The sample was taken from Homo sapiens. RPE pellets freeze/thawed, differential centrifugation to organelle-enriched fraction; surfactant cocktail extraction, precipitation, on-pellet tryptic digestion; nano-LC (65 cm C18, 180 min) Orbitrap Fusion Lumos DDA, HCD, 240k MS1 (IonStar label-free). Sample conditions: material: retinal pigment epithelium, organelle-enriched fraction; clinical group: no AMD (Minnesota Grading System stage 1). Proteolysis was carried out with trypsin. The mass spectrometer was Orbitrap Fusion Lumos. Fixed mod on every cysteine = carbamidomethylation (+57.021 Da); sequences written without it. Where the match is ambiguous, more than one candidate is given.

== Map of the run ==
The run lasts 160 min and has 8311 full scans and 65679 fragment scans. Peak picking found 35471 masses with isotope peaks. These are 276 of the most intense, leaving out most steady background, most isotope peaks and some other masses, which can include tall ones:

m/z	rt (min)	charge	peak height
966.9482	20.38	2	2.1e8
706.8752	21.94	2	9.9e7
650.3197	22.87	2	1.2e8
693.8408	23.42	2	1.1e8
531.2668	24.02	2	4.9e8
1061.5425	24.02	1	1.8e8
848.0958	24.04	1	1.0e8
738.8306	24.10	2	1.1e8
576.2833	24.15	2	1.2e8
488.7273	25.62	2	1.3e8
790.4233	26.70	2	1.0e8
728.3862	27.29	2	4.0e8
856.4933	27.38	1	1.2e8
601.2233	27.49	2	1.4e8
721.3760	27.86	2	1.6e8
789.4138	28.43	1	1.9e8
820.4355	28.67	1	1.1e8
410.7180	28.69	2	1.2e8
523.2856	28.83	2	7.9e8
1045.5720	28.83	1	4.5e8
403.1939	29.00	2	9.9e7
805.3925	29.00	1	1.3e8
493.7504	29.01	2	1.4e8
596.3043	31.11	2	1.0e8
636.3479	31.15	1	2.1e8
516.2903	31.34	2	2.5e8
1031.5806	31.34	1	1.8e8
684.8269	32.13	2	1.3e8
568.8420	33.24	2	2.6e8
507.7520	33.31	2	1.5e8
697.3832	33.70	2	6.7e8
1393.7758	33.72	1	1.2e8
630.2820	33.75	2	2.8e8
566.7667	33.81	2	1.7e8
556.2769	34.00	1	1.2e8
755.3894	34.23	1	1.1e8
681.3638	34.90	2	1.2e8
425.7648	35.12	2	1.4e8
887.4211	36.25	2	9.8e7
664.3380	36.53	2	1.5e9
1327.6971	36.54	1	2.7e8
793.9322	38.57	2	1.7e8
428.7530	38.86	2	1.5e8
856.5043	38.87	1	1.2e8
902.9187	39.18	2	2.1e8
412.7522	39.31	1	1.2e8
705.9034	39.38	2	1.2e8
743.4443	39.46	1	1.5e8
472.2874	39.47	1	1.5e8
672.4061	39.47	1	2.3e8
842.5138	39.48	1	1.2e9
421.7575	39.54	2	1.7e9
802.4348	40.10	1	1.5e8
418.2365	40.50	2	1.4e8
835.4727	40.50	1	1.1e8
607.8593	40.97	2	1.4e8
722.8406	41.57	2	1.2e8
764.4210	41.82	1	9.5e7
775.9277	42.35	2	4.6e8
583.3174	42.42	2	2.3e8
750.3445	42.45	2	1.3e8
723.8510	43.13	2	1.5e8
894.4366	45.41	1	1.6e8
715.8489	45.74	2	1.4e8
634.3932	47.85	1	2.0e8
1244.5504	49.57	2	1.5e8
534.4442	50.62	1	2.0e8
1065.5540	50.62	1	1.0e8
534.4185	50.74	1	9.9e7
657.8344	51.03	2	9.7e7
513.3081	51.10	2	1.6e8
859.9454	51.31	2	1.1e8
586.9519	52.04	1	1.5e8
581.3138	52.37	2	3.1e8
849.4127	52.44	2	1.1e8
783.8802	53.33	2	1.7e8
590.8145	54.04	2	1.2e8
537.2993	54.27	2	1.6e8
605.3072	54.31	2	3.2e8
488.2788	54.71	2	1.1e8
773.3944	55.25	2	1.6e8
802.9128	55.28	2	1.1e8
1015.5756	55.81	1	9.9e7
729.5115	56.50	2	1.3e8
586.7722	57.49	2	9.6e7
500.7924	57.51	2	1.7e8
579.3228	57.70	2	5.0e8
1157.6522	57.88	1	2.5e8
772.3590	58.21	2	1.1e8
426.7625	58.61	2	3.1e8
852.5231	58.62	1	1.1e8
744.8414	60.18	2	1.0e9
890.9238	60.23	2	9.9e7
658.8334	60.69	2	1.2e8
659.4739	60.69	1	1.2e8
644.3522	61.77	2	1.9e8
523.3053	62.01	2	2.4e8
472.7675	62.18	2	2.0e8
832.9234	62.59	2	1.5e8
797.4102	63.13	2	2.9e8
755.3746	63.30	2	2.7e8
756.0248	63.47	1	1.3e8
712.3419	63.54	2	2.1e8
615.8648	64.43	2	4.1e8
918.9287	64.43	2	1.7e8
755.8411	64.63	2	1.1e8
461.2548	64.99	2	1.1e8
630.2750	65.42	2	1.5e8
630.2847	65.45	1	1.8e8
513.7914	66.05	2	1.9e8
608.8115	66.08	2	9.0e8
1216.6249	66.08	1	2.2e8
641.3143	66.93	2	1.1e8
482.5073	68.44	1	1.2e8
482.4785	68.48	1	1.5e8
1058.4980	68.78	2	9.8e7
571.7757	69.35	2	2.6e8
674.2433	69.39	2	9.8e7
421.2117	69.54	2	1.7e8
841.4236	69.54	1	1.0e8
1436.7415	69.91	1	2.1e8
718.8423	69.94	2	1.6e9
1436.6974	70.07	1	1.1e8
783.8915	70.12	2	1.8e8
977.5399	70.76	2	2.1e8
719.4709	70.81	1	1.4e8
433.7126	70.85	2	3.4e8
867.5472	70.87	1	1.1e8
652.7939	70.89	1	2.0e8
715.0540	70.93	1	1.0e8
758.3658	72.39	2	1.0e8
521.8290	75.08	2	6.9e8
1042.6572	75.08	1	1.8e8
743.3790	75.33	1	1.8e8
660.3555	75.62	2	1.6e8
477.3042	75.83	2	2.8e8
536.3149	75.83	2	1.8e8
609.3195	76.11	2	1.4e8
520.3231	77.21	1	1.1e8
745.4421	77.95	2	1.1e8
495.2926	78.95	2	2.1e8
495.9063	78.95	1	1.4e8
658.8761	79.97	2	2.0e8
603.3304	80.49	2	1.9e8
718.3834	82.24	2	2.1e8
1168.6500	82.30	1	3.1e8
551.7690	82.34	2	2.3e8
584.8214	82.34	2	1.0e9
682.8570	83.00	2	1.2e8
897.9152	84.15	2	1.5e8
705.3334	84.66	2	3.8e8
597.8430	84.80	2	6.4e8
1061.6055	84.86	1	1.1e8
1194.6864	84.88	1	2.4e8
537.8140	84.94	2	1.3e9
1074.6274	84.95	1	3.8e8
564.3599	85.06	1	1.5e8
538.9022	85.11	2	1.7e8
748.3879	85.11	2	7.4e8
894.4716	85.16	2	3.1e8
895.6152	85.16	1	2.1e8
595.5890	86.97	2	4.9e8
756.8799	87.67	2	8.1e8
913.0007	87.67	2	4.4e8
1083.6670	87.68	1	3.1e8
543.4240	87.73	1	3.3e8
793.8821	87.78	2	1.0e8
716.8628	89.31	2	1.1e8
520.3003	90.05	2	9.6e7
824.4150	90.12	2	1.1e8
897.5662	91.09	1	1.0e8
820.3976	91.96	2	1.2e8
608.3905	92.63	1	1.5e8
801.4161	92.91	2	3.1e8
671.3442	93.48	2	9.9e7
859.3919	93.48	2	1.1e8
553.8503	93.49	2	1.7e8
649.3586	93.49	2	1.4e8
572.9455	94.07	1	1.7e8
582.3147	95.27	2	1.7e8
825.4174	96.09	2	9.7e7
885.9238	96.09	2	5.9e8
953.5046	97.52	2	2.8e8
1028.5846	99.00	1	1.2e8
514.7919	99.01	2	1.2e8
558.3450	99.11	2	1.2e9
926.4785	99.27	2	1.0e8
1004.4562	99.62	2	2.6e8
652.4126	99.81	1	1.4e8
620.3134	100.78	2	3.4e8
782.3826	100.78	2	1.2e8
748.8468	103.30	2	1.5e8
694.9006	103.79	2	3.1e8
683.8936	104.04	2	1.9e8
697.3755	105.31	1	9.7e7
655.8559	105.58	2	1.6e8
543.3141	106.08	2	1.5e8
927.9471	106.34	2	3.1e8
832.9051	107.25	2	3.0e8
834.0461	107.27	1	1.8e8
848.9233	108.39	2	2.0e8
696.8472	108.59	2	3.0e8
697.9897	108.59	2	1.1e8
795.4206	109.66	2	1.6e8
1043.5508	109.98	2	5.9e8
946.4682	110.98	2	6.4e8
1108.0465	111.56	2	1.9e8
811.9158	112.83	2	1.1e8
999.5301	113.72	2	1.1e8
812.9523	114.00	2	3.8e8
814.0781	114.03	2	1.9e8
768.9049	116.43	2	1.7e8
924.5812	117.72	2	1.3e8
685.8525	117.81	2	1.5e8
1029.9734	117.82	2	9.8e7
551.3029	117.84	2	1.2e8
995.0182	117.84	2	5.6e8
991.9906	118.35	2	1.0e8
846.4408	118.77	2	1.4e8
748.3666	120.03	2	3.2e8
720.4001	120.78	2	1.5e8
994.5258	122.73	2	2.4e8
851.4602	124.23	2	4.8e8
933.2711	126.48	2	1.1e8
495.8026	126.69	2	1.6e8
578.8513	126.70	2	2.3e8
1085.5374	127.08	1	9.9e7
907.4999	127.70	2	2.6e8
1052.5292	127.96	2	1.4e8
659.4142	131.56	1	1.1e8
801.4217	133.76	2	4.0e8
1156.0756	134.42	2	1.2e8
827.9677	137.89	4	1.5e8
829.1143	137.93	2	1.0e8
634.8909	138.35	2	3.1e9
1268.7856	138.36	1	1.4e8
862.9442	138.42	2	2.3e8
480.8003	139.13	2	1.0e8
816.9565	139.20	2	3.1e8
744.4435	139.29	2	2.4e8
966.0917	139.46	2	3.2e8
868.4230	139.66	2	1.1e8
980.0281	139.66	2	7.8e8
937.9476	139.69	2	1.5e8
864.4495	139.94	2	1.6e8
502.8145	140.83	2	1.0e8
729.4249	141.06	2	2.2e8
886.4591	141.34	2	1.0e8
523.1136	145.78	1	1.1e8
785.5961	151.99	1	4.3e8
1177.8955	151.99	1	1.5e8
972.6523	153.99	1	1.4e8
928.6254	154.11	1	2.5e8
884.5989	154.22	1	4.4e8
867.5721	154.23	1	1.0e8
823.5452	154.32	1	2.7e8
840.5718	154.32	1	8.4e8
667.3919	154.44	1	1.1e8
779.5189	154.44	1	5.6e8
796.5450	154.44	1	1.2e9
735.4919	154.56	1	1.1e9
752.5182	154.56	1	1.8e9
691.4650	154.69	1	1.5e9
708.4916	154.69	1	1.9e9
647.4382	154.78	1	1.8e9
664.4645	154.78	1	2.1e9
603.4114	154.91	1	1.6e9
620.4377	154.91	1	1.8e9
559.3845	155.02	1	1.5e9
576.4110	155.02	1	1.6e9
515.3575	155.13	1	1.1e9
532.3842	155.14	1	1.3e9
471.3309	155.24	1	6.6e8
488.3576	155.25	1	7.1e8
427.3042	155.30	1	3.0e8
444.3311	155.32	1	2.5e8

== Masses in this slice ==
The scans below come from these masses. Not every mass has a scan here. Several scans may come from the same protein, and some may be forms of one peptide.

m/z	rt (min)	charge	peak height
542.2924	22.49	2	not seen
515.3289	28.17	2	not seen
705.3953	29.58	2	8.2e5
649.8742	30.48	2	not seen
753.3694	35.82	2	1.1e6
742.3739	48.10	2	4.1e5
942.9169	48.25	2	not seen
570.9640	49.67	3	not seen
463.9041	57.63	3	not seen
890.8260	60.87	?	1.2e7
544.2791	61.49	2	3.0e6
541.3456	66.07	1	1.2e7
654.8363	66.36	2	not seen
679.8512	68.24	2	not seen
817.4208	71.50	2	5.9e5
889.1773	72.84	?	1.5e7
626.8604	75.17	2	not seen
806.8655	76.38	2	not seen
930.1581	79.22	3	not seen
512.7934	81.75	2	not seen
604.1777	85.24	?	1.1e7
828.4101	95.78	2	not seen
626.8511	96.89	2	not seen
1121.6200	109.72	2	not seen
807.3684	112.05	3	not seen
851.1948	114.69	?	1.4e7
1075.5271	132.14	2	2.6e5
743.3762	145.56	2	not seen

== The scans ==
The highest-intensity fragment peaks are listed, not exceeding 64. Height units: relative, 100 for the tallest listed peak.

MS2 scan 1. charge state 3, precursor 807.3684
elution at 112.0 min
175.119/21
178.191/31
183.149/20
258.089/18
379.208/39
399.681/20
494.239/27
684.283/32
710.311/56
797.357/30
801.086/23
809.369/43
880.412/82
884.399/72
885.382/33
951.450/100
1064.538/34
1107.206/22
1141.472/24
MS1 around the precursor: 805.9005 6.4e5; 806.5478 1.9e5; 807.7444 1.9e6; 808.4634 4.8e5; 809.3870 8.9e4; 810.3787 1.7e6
Annotated peaks:
175.12 y1+ +R
379.21 y3+ +FG
494.24 y4+ +D
710.31 y6+ +TD
809.37 y7+ +V
880.41 y8+ +A
951.45 y9+ +A
1064.54 y10+ +L
684.28 b6+
797.36 b7+ +L
884.40 b8+ +S
1141.47 b10+ +PC
258.09 int PC
Best hit: HGESICLSPCNTLAAVTDDFGR [99%]

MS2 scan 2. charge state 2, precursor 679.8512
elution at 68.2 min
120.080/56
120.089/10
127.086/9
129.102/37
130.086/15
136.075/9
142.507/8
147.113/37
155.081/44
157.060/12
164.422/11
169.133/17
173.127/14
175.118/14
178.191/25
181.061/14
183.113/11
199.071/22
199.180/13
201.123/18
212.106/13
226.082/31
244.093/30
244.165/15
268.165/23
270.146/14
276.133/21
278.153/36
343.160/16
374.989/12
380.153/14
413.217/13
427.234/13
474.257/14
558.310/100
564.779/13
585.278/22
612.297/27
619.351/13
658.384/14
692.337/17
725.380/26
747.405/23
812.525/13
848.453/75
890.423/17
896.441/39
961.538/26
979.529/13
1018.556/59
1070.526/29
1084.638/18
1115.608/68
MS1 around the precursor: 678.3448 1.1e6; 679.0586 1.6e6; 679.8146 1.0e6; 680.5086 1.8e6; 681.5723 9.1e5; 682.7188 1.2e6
Annotated peaks:
147.11 y1+ +K
278.15 y2+ +M
619.35 y5+ +DII
747.41 y6+ +Q
848.45 y7+ +T
961.54 y8+ +L
1018.56 y9+ +G
1115.61 y10+ +P
558.31 y10++
244.09 b2+ +EN
612.30 b6+
129.10 y1-H2O+
130.09 y1-NH3+
226.08 b2-H2O+
380.15 b4-H2O+
127.09 int PG-CO
155.08 int PG
268.17 int PGL
Best hit: ENPGLTQDIIMK [99%]

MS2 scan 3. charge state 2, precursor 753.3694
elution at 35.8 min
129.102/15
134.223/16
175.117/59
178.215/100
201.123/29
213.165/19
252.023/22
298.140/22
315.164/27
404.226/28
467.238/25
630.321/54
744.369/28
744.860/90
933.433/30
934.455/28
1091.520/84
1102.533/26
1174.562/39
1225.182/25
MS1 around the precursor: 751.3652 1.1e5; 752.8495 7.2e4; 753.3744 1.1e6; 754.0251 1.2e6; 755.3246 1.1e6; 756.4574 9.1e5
Annotated peaks:
175.12 y1+ +R
404.23 y4+ +ASA
630.32 y6+ +PE
315.16 b3+ +NSL
1102.53 b9+
1174.56 y10-NH3+
298.14 b3-NH3+
744.37 prec-H2O++
744.86 prec-NH3++
201.12 int SL
Best hit: NSLEEFRPEASAR [90%]

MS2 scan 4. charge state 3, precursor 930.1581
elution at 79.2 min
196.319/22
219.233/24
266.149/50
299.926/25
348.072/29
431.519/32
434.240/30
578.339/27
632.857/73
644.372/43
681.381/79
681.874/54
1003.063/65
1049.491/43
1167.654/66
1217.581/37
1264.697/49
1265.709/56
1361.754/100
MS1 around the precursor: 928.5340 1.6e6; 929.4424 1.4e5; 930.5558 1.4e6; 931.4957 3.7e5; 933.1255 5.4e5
Annotated peaks:
1167.65 y11+
1264.70 y12+ +P
632.86 y12++
1361.75 y13+ +P
681.38 y13++
1003.06 y20++
1049.49 b10+
1217.58 b12+ +PA
266.15 int PPA
434.24 int PPAPA
1265.71 y12+ isotope
Best hit: EPPPAYEPPAPAPLPPPSAPSLQPSRK [60%]

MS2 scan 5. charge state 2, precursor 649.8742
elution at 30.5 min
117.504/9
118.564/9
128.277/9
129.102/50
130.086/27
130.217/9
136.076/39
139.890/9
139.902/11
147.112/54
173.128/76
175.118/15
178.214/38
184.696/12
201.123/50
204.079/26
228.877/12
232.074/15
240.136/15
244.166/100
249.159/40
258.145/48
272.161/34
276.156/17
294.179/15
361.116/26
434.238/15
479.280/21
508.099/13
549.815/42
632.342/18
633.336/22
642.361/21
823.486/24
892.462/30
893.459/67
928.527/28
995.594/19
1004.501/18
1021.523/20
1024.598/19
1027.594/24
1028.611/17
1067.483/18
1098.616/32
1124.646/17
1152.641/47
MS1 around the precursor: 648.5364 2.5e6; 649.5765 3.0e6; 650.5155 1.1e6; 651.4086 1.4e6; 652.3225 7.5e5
Annotated peaks:
147.11 y1+ +K
276.16 y2+ +E
928.53 y8+
1027.59 y9+ +V
1098.62 y10+ +A
549.82 y10++
201.12 b2+ +SL
272.16 b3+ +A
823.49 b8+
1152.64 b11+ +SLE
129.10 y1-H2O+
130.09 y1-NH3+
258.15 y2-H2O+
173.13 a2+
244.17 a3+
1124.65 a11+
Best hit: SLAVQRPASLEK [99%]

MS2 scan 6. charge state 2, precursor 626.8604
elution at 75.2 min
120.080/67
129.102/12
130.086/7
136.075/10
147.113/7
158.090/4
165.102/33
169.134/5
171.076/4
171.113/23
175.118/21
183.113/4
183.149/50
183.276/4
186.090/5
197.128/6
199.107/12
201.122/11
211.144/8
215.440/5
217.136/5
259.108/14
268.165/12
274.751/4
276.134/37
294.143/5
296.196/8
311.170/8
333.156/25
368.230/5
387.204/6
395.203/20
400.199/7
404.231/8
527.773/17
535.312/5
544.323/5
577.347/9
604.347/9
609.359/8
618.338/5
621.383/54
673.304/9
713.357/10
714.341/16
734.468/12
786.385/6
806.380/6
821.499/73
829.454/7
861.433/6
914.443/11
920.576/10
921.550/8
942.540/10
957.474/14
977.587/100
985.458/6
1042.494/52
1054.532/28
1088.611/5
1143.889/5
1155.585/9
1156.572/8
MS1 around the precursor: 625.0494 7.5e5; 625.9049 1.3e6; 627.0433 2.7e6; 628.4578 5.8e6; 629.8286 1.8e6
Annotated peaks:
175.12 y1+ +R
621.38 y5+
734.47 y6+ +L
821.50 y7+ +S
920.58 y8+ +V
977.59 y9+ +G
276.13 b2+ +FQ
333.16 b3+ +G
158.09 y1-NH3+
1088.61 y10-NH3+
544.32 y10-H2O++
259.11 b2-NH3+
169.13 int PV-CO
183.11 int SL-H2O
183.15 int LP-CO
197.13 int PV
201.12 int SL
211.14 int LP
120.08 Imm-F
Best hit: FQGVSLPVHLR [99%]

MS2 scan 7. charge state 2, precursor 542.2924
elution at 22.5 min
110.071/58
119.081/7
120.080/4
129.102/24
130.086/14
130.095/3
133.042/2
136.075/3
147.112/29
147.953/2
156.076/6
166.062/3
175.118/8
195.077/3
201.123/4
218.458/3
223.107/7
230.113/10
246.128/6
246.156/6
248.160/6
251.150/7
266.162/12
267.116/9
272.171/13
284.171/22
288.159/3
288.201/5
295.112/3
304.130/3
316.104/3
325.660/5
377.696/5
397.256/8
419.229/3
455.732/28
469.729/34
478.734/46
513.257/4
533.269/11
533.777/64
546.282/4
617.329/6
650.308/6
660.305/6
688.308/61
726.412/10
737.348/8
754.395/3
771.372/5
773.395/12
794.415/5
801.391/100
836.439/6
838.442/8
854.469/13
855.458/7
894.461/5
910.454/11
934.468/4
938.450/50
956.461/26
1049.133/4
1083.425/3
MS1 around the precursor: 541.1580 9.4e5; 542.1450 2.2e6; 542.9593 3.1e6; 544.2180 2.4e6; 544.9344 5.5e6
Annotated peaks:
147.11 y1+ +K
248.16 y2+ +T
726.41 y6+
854.47 y7+ +Q
230.11 b2+ +TQ
737.35 b6+
129.10 y1-H2O+
130.09 y1-NH3+
419.23 y7-NH3++
533.78 prec-NH3++
110.07 Imm-H
Best hit: TQQHLEVTK [98%]

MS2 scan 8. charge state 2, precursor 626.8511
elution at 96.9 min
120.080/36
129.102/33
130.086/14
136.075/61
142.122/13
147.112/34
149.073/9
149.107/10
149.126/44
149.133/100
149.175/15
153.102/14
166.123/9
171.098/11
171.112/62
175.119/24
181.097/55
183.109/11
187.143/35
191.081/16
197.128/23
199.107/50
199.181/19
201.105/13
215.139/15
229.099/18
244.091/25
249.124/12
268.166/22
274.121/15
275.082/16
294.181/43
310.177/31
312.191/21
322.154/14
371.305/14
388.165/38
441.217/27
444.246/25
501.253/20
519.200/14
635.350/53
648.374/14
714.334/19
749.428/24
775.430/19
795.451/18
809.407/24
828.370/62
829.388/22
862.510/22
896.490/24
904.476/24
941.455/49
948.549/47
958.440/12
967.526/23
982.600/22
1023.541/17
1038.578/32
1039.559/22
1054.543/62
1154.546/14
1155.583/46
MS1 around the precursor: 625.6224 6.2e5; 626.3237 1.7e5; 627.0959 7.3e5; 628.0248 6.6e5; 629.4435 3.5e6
Annotated peaks:
147.11 y1+ +K
648.37 y6+
896.49 y8+ +TF
967.53 y9+ +A
215.14 b2+ +LT
129.10 y1-H2O+
130.09 y1-NH3+
197.13 b2-H2O+
268.17 b3-H2O+
187.14 a2+
120.08 Imm-F
Best hit: LTAATFTVMGLK [99%]

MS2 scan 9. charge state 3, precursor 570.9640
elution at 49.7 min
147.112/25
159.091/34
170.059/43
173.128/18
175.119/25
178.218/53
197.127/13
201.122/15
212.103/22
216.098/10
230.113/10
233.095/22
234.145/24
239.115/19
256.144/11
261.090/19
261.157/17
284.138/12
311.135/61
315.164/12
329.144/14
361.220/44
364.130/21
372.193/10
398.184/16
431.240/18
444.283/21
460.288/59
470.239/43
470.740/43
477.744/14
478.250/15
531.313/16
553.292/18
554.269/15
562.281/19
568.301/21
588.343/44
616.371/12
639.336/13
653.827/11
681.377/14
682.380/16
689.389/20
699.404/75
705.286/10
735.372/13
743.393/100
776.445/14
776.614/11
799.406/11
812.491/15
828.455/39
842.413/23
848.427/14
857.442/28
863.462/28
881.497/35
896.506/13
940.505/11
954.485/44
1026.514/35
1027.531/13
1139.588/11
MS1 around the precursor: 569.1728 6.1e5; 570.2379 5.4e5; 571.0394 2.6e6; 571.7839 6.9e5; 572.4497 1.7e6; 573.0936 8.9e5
Annotated peaks:
175.12 y1+ +R
361.22 y3+ +SV
460.29 y4+ +V
588.34 y5+ +Q
689.39 y6+ +T
863.46 y8+ +SS
1026.51 y9+ +Y
1139.59 y10+ +L
799.41 y14++
848.43 b7+
562.28 b10++ +SST
554.27 b5-H2O+
315.16 int QVS
Best hit: LGYTHLYSSTQVSVR [99%]

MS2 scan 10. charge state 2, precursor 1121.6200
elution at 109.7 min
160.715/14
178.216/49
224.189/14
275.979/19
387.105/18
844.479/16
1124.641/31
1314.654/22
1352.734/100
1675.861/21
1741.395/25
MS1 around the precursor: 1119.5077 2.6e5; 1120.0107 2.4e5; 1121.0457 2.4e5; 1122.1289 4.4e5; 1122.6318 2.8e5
Annotated peaks:
1124.64 y11+
1352.73 y13+ +PM
1675.86 y16+ +GHE
Best hit: LLIQVGHEPMPPTLGTNVLGR [60%]

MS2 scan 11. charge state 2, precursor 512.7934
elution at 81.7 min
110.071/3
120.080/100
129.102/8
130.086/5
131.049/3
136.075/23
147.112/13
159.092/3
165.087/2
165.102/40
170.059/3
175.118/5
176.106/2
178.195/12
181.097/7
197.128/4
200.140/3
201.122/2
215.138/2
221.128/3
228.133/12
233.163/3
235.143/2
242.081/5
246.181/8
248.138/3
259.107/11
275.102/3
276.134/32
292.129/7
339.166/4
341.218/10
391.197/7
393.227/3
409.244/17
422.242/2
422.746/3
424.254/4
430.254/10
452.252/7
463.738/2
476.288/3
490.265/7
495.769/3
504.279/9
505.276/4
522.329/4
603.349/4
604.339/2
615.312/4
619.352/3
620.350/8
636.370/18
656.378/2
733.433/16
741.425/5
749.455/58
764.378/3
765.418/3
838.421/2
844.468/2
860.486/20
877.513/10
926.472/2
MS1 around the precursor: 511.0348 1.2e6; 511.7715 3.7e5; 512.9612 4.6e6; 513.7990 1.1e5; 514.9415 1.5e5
Annotated peaks:
147.11 y1+ +K
246.18 y2+ +V
409.24 y3+ +Y
522.33 y4+ +I
636.37 y5+ +N
749.46 y6+ +I
877.51 y7+ +Q
276.13 b2+ +FQ
129.10 y1-H2O+
130.09 y1-NH3+
860.49 y7-NH3+
259.11 b2-NH3+
248.14 a2+
504.28 prec-NH3++
200.14 int IN-CO
228.13 int IN
341.22 int INI
391.20 int NIY
490.27 int NIYV
120.08 Imm-F
136.08 Imm-Y
Best hit: FQINIYVK [99%]

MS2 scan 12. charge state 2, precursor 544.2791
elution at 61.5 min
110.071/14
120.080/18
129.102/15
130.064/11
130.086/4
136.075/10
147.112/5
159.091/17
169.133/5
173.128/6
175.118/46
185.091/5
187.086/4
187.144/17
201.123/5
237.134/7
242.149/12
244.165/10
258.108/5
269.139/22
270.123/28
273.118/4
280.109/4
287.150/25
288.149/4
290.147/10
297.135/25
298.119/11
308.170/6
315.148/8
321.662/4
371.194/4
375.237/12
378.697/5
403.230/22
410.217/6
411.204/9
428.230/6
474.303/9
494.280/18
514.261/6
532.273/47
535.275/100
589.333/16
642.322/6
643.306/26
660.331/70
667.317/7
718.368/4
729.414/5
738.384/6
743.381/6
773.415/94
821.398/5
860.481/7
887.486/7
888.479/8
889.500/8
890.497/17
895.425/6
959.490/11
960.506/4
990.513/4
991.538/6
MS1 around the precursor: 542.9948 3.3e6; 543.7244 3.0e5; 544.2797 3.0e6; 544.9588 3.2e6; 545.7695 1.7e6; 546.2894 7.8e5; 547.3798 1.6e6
Annotated peaks:
175.12 y1+ +R
290.15 y2+ +D
403.23 y3+ +I
532.27 y4+ +E
660.33 y5+ +Q
773.42 y6+ +L
959.49 y7+ +W
315.15 b2+ +QW
428.23 b3+ +L
273.12 y2-NH3+
514.26 y4-H2O+
642.32 y5-H2O+
643.31 y5-NH3+
321.66 y5-H2O++
378.70 y6-NH3++
297.14 b2-H2O+
298.12 b2-NH3+
410.22 b3-H2O+
411.20 b3-NH3+
667.32 b5-H2O+
895.43 b7-H2O+
287.15 a2+
535.28 prec-H2O++
242.15 int LQ
258.11 int QE
371.19 int LQE
159.09 Imm-W
Best hit: QWLQEIDR [99%]

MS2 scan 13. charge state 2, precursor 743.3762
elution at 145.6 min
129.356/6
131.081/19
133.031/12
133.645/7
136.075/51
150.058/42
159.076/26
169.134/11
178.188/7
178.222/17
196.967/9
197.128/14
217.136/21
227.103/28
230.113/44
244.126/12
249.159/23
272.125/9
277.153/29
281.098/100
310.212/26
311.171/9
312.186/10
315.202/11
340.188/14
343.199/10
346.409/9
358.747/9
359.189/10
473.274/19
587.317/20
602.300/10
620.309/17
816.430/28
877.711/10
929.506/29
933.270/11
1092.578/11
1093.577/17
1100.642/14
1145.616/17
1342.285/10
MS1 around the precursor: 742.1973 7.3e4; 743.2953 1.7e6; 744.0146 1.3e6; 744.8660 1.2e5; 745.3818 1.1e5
Annotated peaks:
150.06 y1+ +M
281.10 y2+ +M
159.08 b2+ +SA
230.11 b3+ +A
343.20 b4+ +I
620.31 b6+ +YN
816.43 b8+ +PV
929.51 b9+ +I
1092.58 b10+ +Y
602.30 b6-H2O+
131.08 a2+
315.20 a4+
169.13 int PV-CO
197.13 int PV
249.16 int IY-CO
277.15 int IY
310.21 int PVI
311.17 int NPV
473.27 int PVIY
136.08 Imm-Y
Best hit: SAAIYNPVIYIMM [99%]

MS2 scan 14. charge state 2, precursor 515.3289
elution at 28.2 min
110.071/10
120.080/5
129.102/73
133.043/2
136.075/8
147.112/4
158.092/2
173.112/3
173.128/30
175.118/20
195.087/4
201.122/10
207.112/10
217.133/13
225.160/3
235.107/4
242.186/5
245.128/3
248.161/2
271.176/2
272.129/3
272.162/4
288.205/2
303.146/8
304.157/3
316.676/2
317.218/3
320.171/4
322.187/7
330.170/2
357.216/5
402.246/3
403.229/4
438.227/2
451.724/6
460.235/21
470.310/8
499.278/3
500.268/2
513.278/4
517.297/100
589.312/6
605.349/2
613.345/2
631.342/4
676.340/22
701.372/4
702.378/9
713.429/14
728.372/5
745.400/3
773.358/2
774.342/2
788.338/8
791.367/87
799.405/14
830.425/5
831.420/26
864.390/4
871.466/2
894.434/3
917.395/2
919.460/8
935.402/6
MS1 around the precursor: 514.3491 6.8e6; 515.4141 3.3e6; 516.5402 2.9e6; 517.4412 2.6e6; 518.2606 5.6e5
Annotated peaks: no assignments
Best hit: unidentified

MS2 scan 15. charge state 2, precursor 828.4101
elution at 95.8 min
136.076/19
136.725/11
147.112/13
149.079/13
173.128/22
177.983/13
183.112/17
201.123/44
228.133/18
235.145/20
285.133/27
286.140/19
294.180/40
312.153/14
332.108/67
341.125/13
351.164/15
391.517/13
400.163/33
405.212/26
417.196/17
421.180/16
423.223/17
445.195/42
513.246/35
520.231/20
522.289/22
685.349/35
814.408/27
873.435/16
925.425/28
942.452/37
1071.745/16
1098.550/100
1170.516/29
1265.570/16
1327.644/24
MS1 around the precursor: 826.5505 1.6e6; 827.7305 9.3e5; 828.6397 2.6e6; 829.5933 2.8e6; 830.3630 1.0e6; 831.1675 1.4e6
Annotated peaks:
147.11 y1+ +K
294.18 y2+ +F
423.22 y3+ +E
522.29 y4+ +V
685.35 y5+ +Y
814.41 y6+ +E
942.45 y7+ +Q
1098.55 y9+ +GV
201.12 b2+ +LS
445.20 b4+ +ED
405.21 y3-H2O+
925.43 y7-NH3+
183.11 b2-H2O+
312.15 b3-H2O+
173.13 a2+
417.20 a4+
228.13 int VQ
286.14 int DLG
332.11 int SED
136.08 Imm-Y
Best hit: LSEDLGVQEYVEFK [99%]

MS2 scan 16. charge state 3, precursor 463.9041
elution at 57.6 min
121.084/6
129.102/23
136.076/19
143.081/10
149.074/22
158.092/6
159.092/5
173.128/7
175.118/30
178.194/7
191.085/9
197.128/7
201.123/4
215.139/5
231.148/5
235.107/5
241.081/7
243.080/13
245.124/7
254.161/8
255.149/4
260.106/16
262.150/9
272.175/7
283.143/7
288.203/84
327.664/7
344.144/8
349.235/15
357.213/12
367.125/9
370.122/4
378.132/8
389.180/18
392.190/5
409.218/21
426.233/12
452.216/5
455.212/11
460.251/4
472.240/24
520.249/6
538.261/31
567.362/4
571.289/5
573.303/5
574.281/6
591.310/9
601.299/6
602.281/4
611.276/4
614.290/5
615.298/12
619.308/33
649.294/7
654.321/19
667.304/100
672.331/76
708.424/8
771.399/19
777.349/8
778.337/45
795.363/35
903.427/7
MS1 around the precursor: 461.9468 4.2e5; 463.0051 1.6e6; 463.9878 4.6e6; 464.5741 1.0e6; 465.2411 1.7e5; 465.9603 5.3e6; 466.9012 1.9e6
Annotated peaks:
175.12 y1+ +R
288.20 y2+ +I
460.25 y4+ +GD
672.33 y6+ +ET[-18.0106]
771.40 y7+ +V
357.21 b3+ +KLD
472.24 b4+ +D
619.31 b5+ +F
158.09 y1-NH3+
654.32 y6-H2O+
327.66 y6-H2O++
455.21 b4-NH3+
601.30 b5-H2O+
602.28 b5-NH3+
591.31 a5+
344.14 int LDD
378.13 int DDF
Best hit: KLDDFVET[-18.0106]GDIR [60%]; alternatively KLDDFVE[-18.0106]TGDIR [20%]; alternatively KLDDFVETGD[-18.0106]IR [5%]

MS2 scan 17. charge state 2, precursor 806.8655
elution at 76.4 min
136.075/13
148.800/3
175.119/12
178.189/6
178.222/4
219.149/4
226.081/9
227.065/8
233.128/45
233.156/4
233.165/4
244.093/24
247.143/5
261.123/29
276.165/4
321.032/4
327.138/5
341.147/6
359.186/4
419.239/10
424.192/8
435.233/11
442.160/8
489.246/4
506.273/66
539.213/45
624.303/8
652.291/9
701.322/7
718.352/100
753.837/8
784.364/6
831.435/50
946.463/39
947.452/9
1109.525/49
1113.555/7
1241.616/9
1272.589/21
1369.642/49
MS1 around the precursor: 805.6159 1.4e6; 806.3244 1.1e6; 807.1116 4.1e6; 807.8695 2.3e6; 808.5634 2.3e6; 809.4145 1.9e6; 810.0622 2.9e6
Annotated peaks:
175.12 y1+ +R
435.23 y3+ +PY
506.27 y4+ +A
718.35 y6+ +PD
831.44 y7+ +I
946.46 y8+ +D
1109.53 y9+ +Y
1272.59 y10+ +Y
1369.64 y11+ +P
244.09 b2+ +DQ
341.15 b3+ +P
489.25 y4-NH3+
701.32 y6-NH3+
226.08 b2-H2O+
227.07 b2-NH3+
233.13 int PY-CO
261.12 int PY
442.16 int YYD
539.21 int PYYD
136.08 Imm-Y
Best hit: DQPYYDIPDAPYR [99%]

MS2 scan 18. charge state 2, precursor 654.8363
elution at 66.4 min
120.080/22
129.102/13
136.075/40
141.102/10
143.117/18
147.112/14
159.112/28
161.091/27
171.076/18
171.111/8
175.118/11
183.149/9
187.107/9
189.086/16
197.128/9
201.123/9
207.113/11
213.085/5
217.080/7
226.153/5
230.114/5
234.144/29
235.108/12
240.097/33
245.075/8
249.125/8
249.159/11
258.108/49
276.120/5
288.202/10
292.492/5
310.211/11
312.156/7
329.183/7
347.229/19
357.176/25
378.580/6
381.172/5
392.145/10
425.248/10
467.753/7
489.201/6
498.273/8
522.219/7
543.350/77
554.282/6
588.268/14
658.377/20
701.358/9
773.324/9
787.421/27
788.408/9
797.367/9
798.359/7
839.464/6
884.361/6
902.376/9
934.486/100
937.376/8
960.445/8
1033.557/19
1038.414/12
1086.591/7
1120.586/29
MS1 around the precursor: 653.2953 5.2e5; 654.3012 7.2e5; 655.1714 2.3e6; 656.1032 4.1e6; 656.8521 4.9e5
Annotated peaks:
147.11 y1+ +K
234.14 y2+ +S
347.23 y3+ +I
543.35 y5+ +PV
658.38 y6+ +D
787.42 y7+ +E
934.49 y8+ +F
467.75 y8++
1033.56 y9+ +V
1120.59 y10+ +S
189.09 b2+ +TS
276.12 b3+ +S
129.10 y1-H2O+
171.08 b2-H2O+
258.11 b3-H2O+
357.18 b4-H2O+
161.09 a2+
159.11 int SV-CO
187.11 int SV
197.13 int PV
201.12 int IS
217.08 int ED-CO
245.08 int ED
310.21 int PVI
312.16 int DPV
392.15 int FED
489.20 int FEDP
120.08 Imm-F
Best hit: TSSVFEDPVISK [99%]

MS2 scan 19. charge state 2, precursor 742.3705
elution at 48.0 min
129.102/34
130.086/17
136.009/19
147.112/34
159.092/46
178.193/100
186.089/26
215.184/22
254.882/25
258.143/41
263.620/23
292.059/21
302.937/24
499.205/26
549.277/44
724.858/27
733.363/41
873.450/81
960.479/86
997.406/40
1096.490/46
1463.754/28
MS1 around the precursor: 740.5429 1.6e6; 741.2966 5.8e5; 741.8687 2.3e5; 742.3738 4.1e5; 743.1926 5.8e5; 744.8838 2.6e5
Annotated peaks:
147.11 y1+ +K
873.45 y7+
960.48 y8+ +S
549.28 y9++ +H
997.41 b8+
499.21 b8++
1096.49 b9+ +V
129.10 y1-H2O+
130.09 y1-NH3+
258.14 y2-NH3+
733.36 prec-H2O++
159.09 Imm-W
Best hit: VTWHSPCEVLQK [99%]

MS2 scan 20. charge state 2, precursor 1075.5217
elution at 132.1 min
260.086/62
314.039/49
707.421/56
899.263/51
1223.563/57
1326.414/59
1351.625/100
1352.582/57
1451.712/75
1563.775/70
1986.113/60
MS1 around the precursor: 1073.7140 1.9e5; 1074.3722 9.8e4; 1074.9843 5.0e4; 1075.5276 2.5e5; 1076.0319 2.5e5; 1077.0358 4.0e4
Annotated peaks:
1223.56 y10+
1351.63 y11+ +Q
1563.78 y13+ +LV
260.09 b3+ +SGD
Best hit: SGDVVELVQEGDEGLWYVR [60%]

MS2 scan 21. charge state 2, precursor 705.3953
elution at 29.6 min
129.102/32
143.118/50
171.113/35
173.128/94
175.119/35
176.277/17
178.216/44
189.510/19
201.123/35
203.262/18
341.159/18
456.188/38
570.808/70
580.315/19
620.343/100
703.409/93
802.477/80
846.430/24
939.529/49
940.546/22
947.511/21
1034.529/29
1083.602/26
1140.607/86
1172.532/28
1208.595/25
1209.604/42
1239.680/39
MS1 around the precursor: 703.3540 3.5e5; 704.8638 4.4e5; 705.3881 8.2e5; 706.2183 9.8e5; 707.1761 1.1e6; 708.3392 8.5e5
Annotated peaks:
175.12 y1+ +R
703.41 y7+
802.48 y8+ +V
939.53 y9+ +H
1140.61 y12+ +GGS
570.81 y12++
1239.68 y13+ +V
620.34 y13++
171.11 b2+ +AV
143.12 a2+
Best hit: AVVGGSHVSTAAVVR [99%]

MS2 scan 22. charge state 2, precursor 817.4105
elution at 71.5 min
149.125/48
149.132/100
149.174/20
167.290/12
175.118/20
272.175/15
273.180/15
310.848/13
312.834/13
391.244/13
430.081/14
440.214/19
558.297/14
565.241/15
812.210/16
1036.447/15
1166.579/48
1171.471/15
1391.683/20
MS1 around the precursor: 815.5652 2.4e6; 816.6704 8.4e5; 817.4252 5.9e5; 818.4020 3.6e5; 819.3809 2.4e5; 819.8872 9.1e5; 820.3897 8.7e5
Annotated peaks: no assignments
Best hit: no reliable match

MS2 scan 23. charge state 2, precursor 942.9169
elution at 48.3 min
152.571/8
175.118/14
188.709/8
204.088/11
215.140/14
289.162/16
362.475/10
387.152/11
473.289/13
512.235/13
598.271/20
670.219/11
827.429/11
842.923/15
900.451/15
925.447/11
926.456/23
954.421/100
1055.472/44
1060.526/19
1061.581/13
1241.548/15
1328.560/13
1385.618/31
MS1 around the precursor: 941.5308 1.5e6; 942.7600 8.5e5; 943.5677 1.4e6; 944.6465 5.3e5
Annotated peaks:
175.12 y1+ +R
289.16 y3+ +GG
598.27 y6+ +GHD
954.42 y9+ +PCV
1055.47 y10+ +T
1241.55 y11+ +W
1328.56 y12+ +S
1385.62 y13+ +G
215.14 a2+
Best hit: ELEGAGSWTPCVGHDGGR [90%]

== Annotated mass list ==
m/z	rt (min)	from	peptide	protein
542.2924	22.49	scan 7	TQQHLEVTK	RUFY2
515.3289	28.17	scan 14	not assigned	-
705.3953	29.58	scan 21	AVVGGSHVSTAAVVR	LDHD
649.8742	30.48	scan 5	SLAVQRPASLEK	PI4KA
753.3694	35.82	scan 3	NSLEEFRPEASAR	TMCC3
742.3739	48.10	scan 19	VTWHSPCEVLQK	MLYCD
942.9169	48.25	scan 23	ELEGAGSWTPCVGHDGGR	SLC5A5
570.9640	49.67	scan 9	LGYTHLYSSTQVSVR	DDOST
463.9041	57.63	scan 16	KLDDFVET[-18.0106]GDIR (site uncertain)	SCARB2
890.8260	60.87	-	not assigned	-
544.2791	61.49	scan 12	QWLQEIDR	RAB1A (or a close relative)
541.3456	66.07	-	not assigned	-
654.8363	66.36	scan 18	TSSVFEDPVISK	MRPS7
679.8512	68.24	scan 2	ENPGLTQDIIMK	PDCD10
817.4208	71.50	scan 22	not assigned	-
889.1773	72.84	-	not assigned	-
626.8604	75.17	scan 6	FQGVSLPVHLR	MRPL39
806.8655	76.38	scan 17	DQPYYDIPDAPYR	PI4KA
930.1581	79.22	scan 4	EPPPAYEPPAPAPLPPPSAPSLQPSRK (uncertain)	SCAMP3, if the peptide is right
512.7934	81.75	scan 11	FQINIYVK	SCARB2
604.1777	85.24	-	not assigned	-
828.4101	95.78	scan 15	LSEDLGVQEYVEFK	ALG11
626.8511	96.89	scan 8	LTAATFTVMGLK	SLC25A17
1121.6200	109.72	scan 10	LLIQVGHEPMPPTLGTNVLGR (uncertain)	MTCH1, if the peptide is right
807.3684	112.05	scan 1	HGESICLSPCNTLAAVTDDFGR	RAB3GAP2
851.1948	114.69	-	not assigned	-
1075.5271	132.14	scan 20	SGDVVELVQEGDEGLWYVR (uncertain)	MCF2L, if the peptide is right
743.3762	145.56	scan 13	SAAIYNPVIYIMM	RHO

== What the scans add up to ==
- Scans 5 and 17: 2 peptides of Phosphatidylinositol 4-kinase alpha (PI4KA, P42356). These scans cover residues 41-52 and 1028-1040 of its 2102 residues.
- Scans 11 and 16: 2 peptides of Lysosome membrane protein 2 (SCARB2, Q14108). These scans cover residues 383-402 of its 478 residues.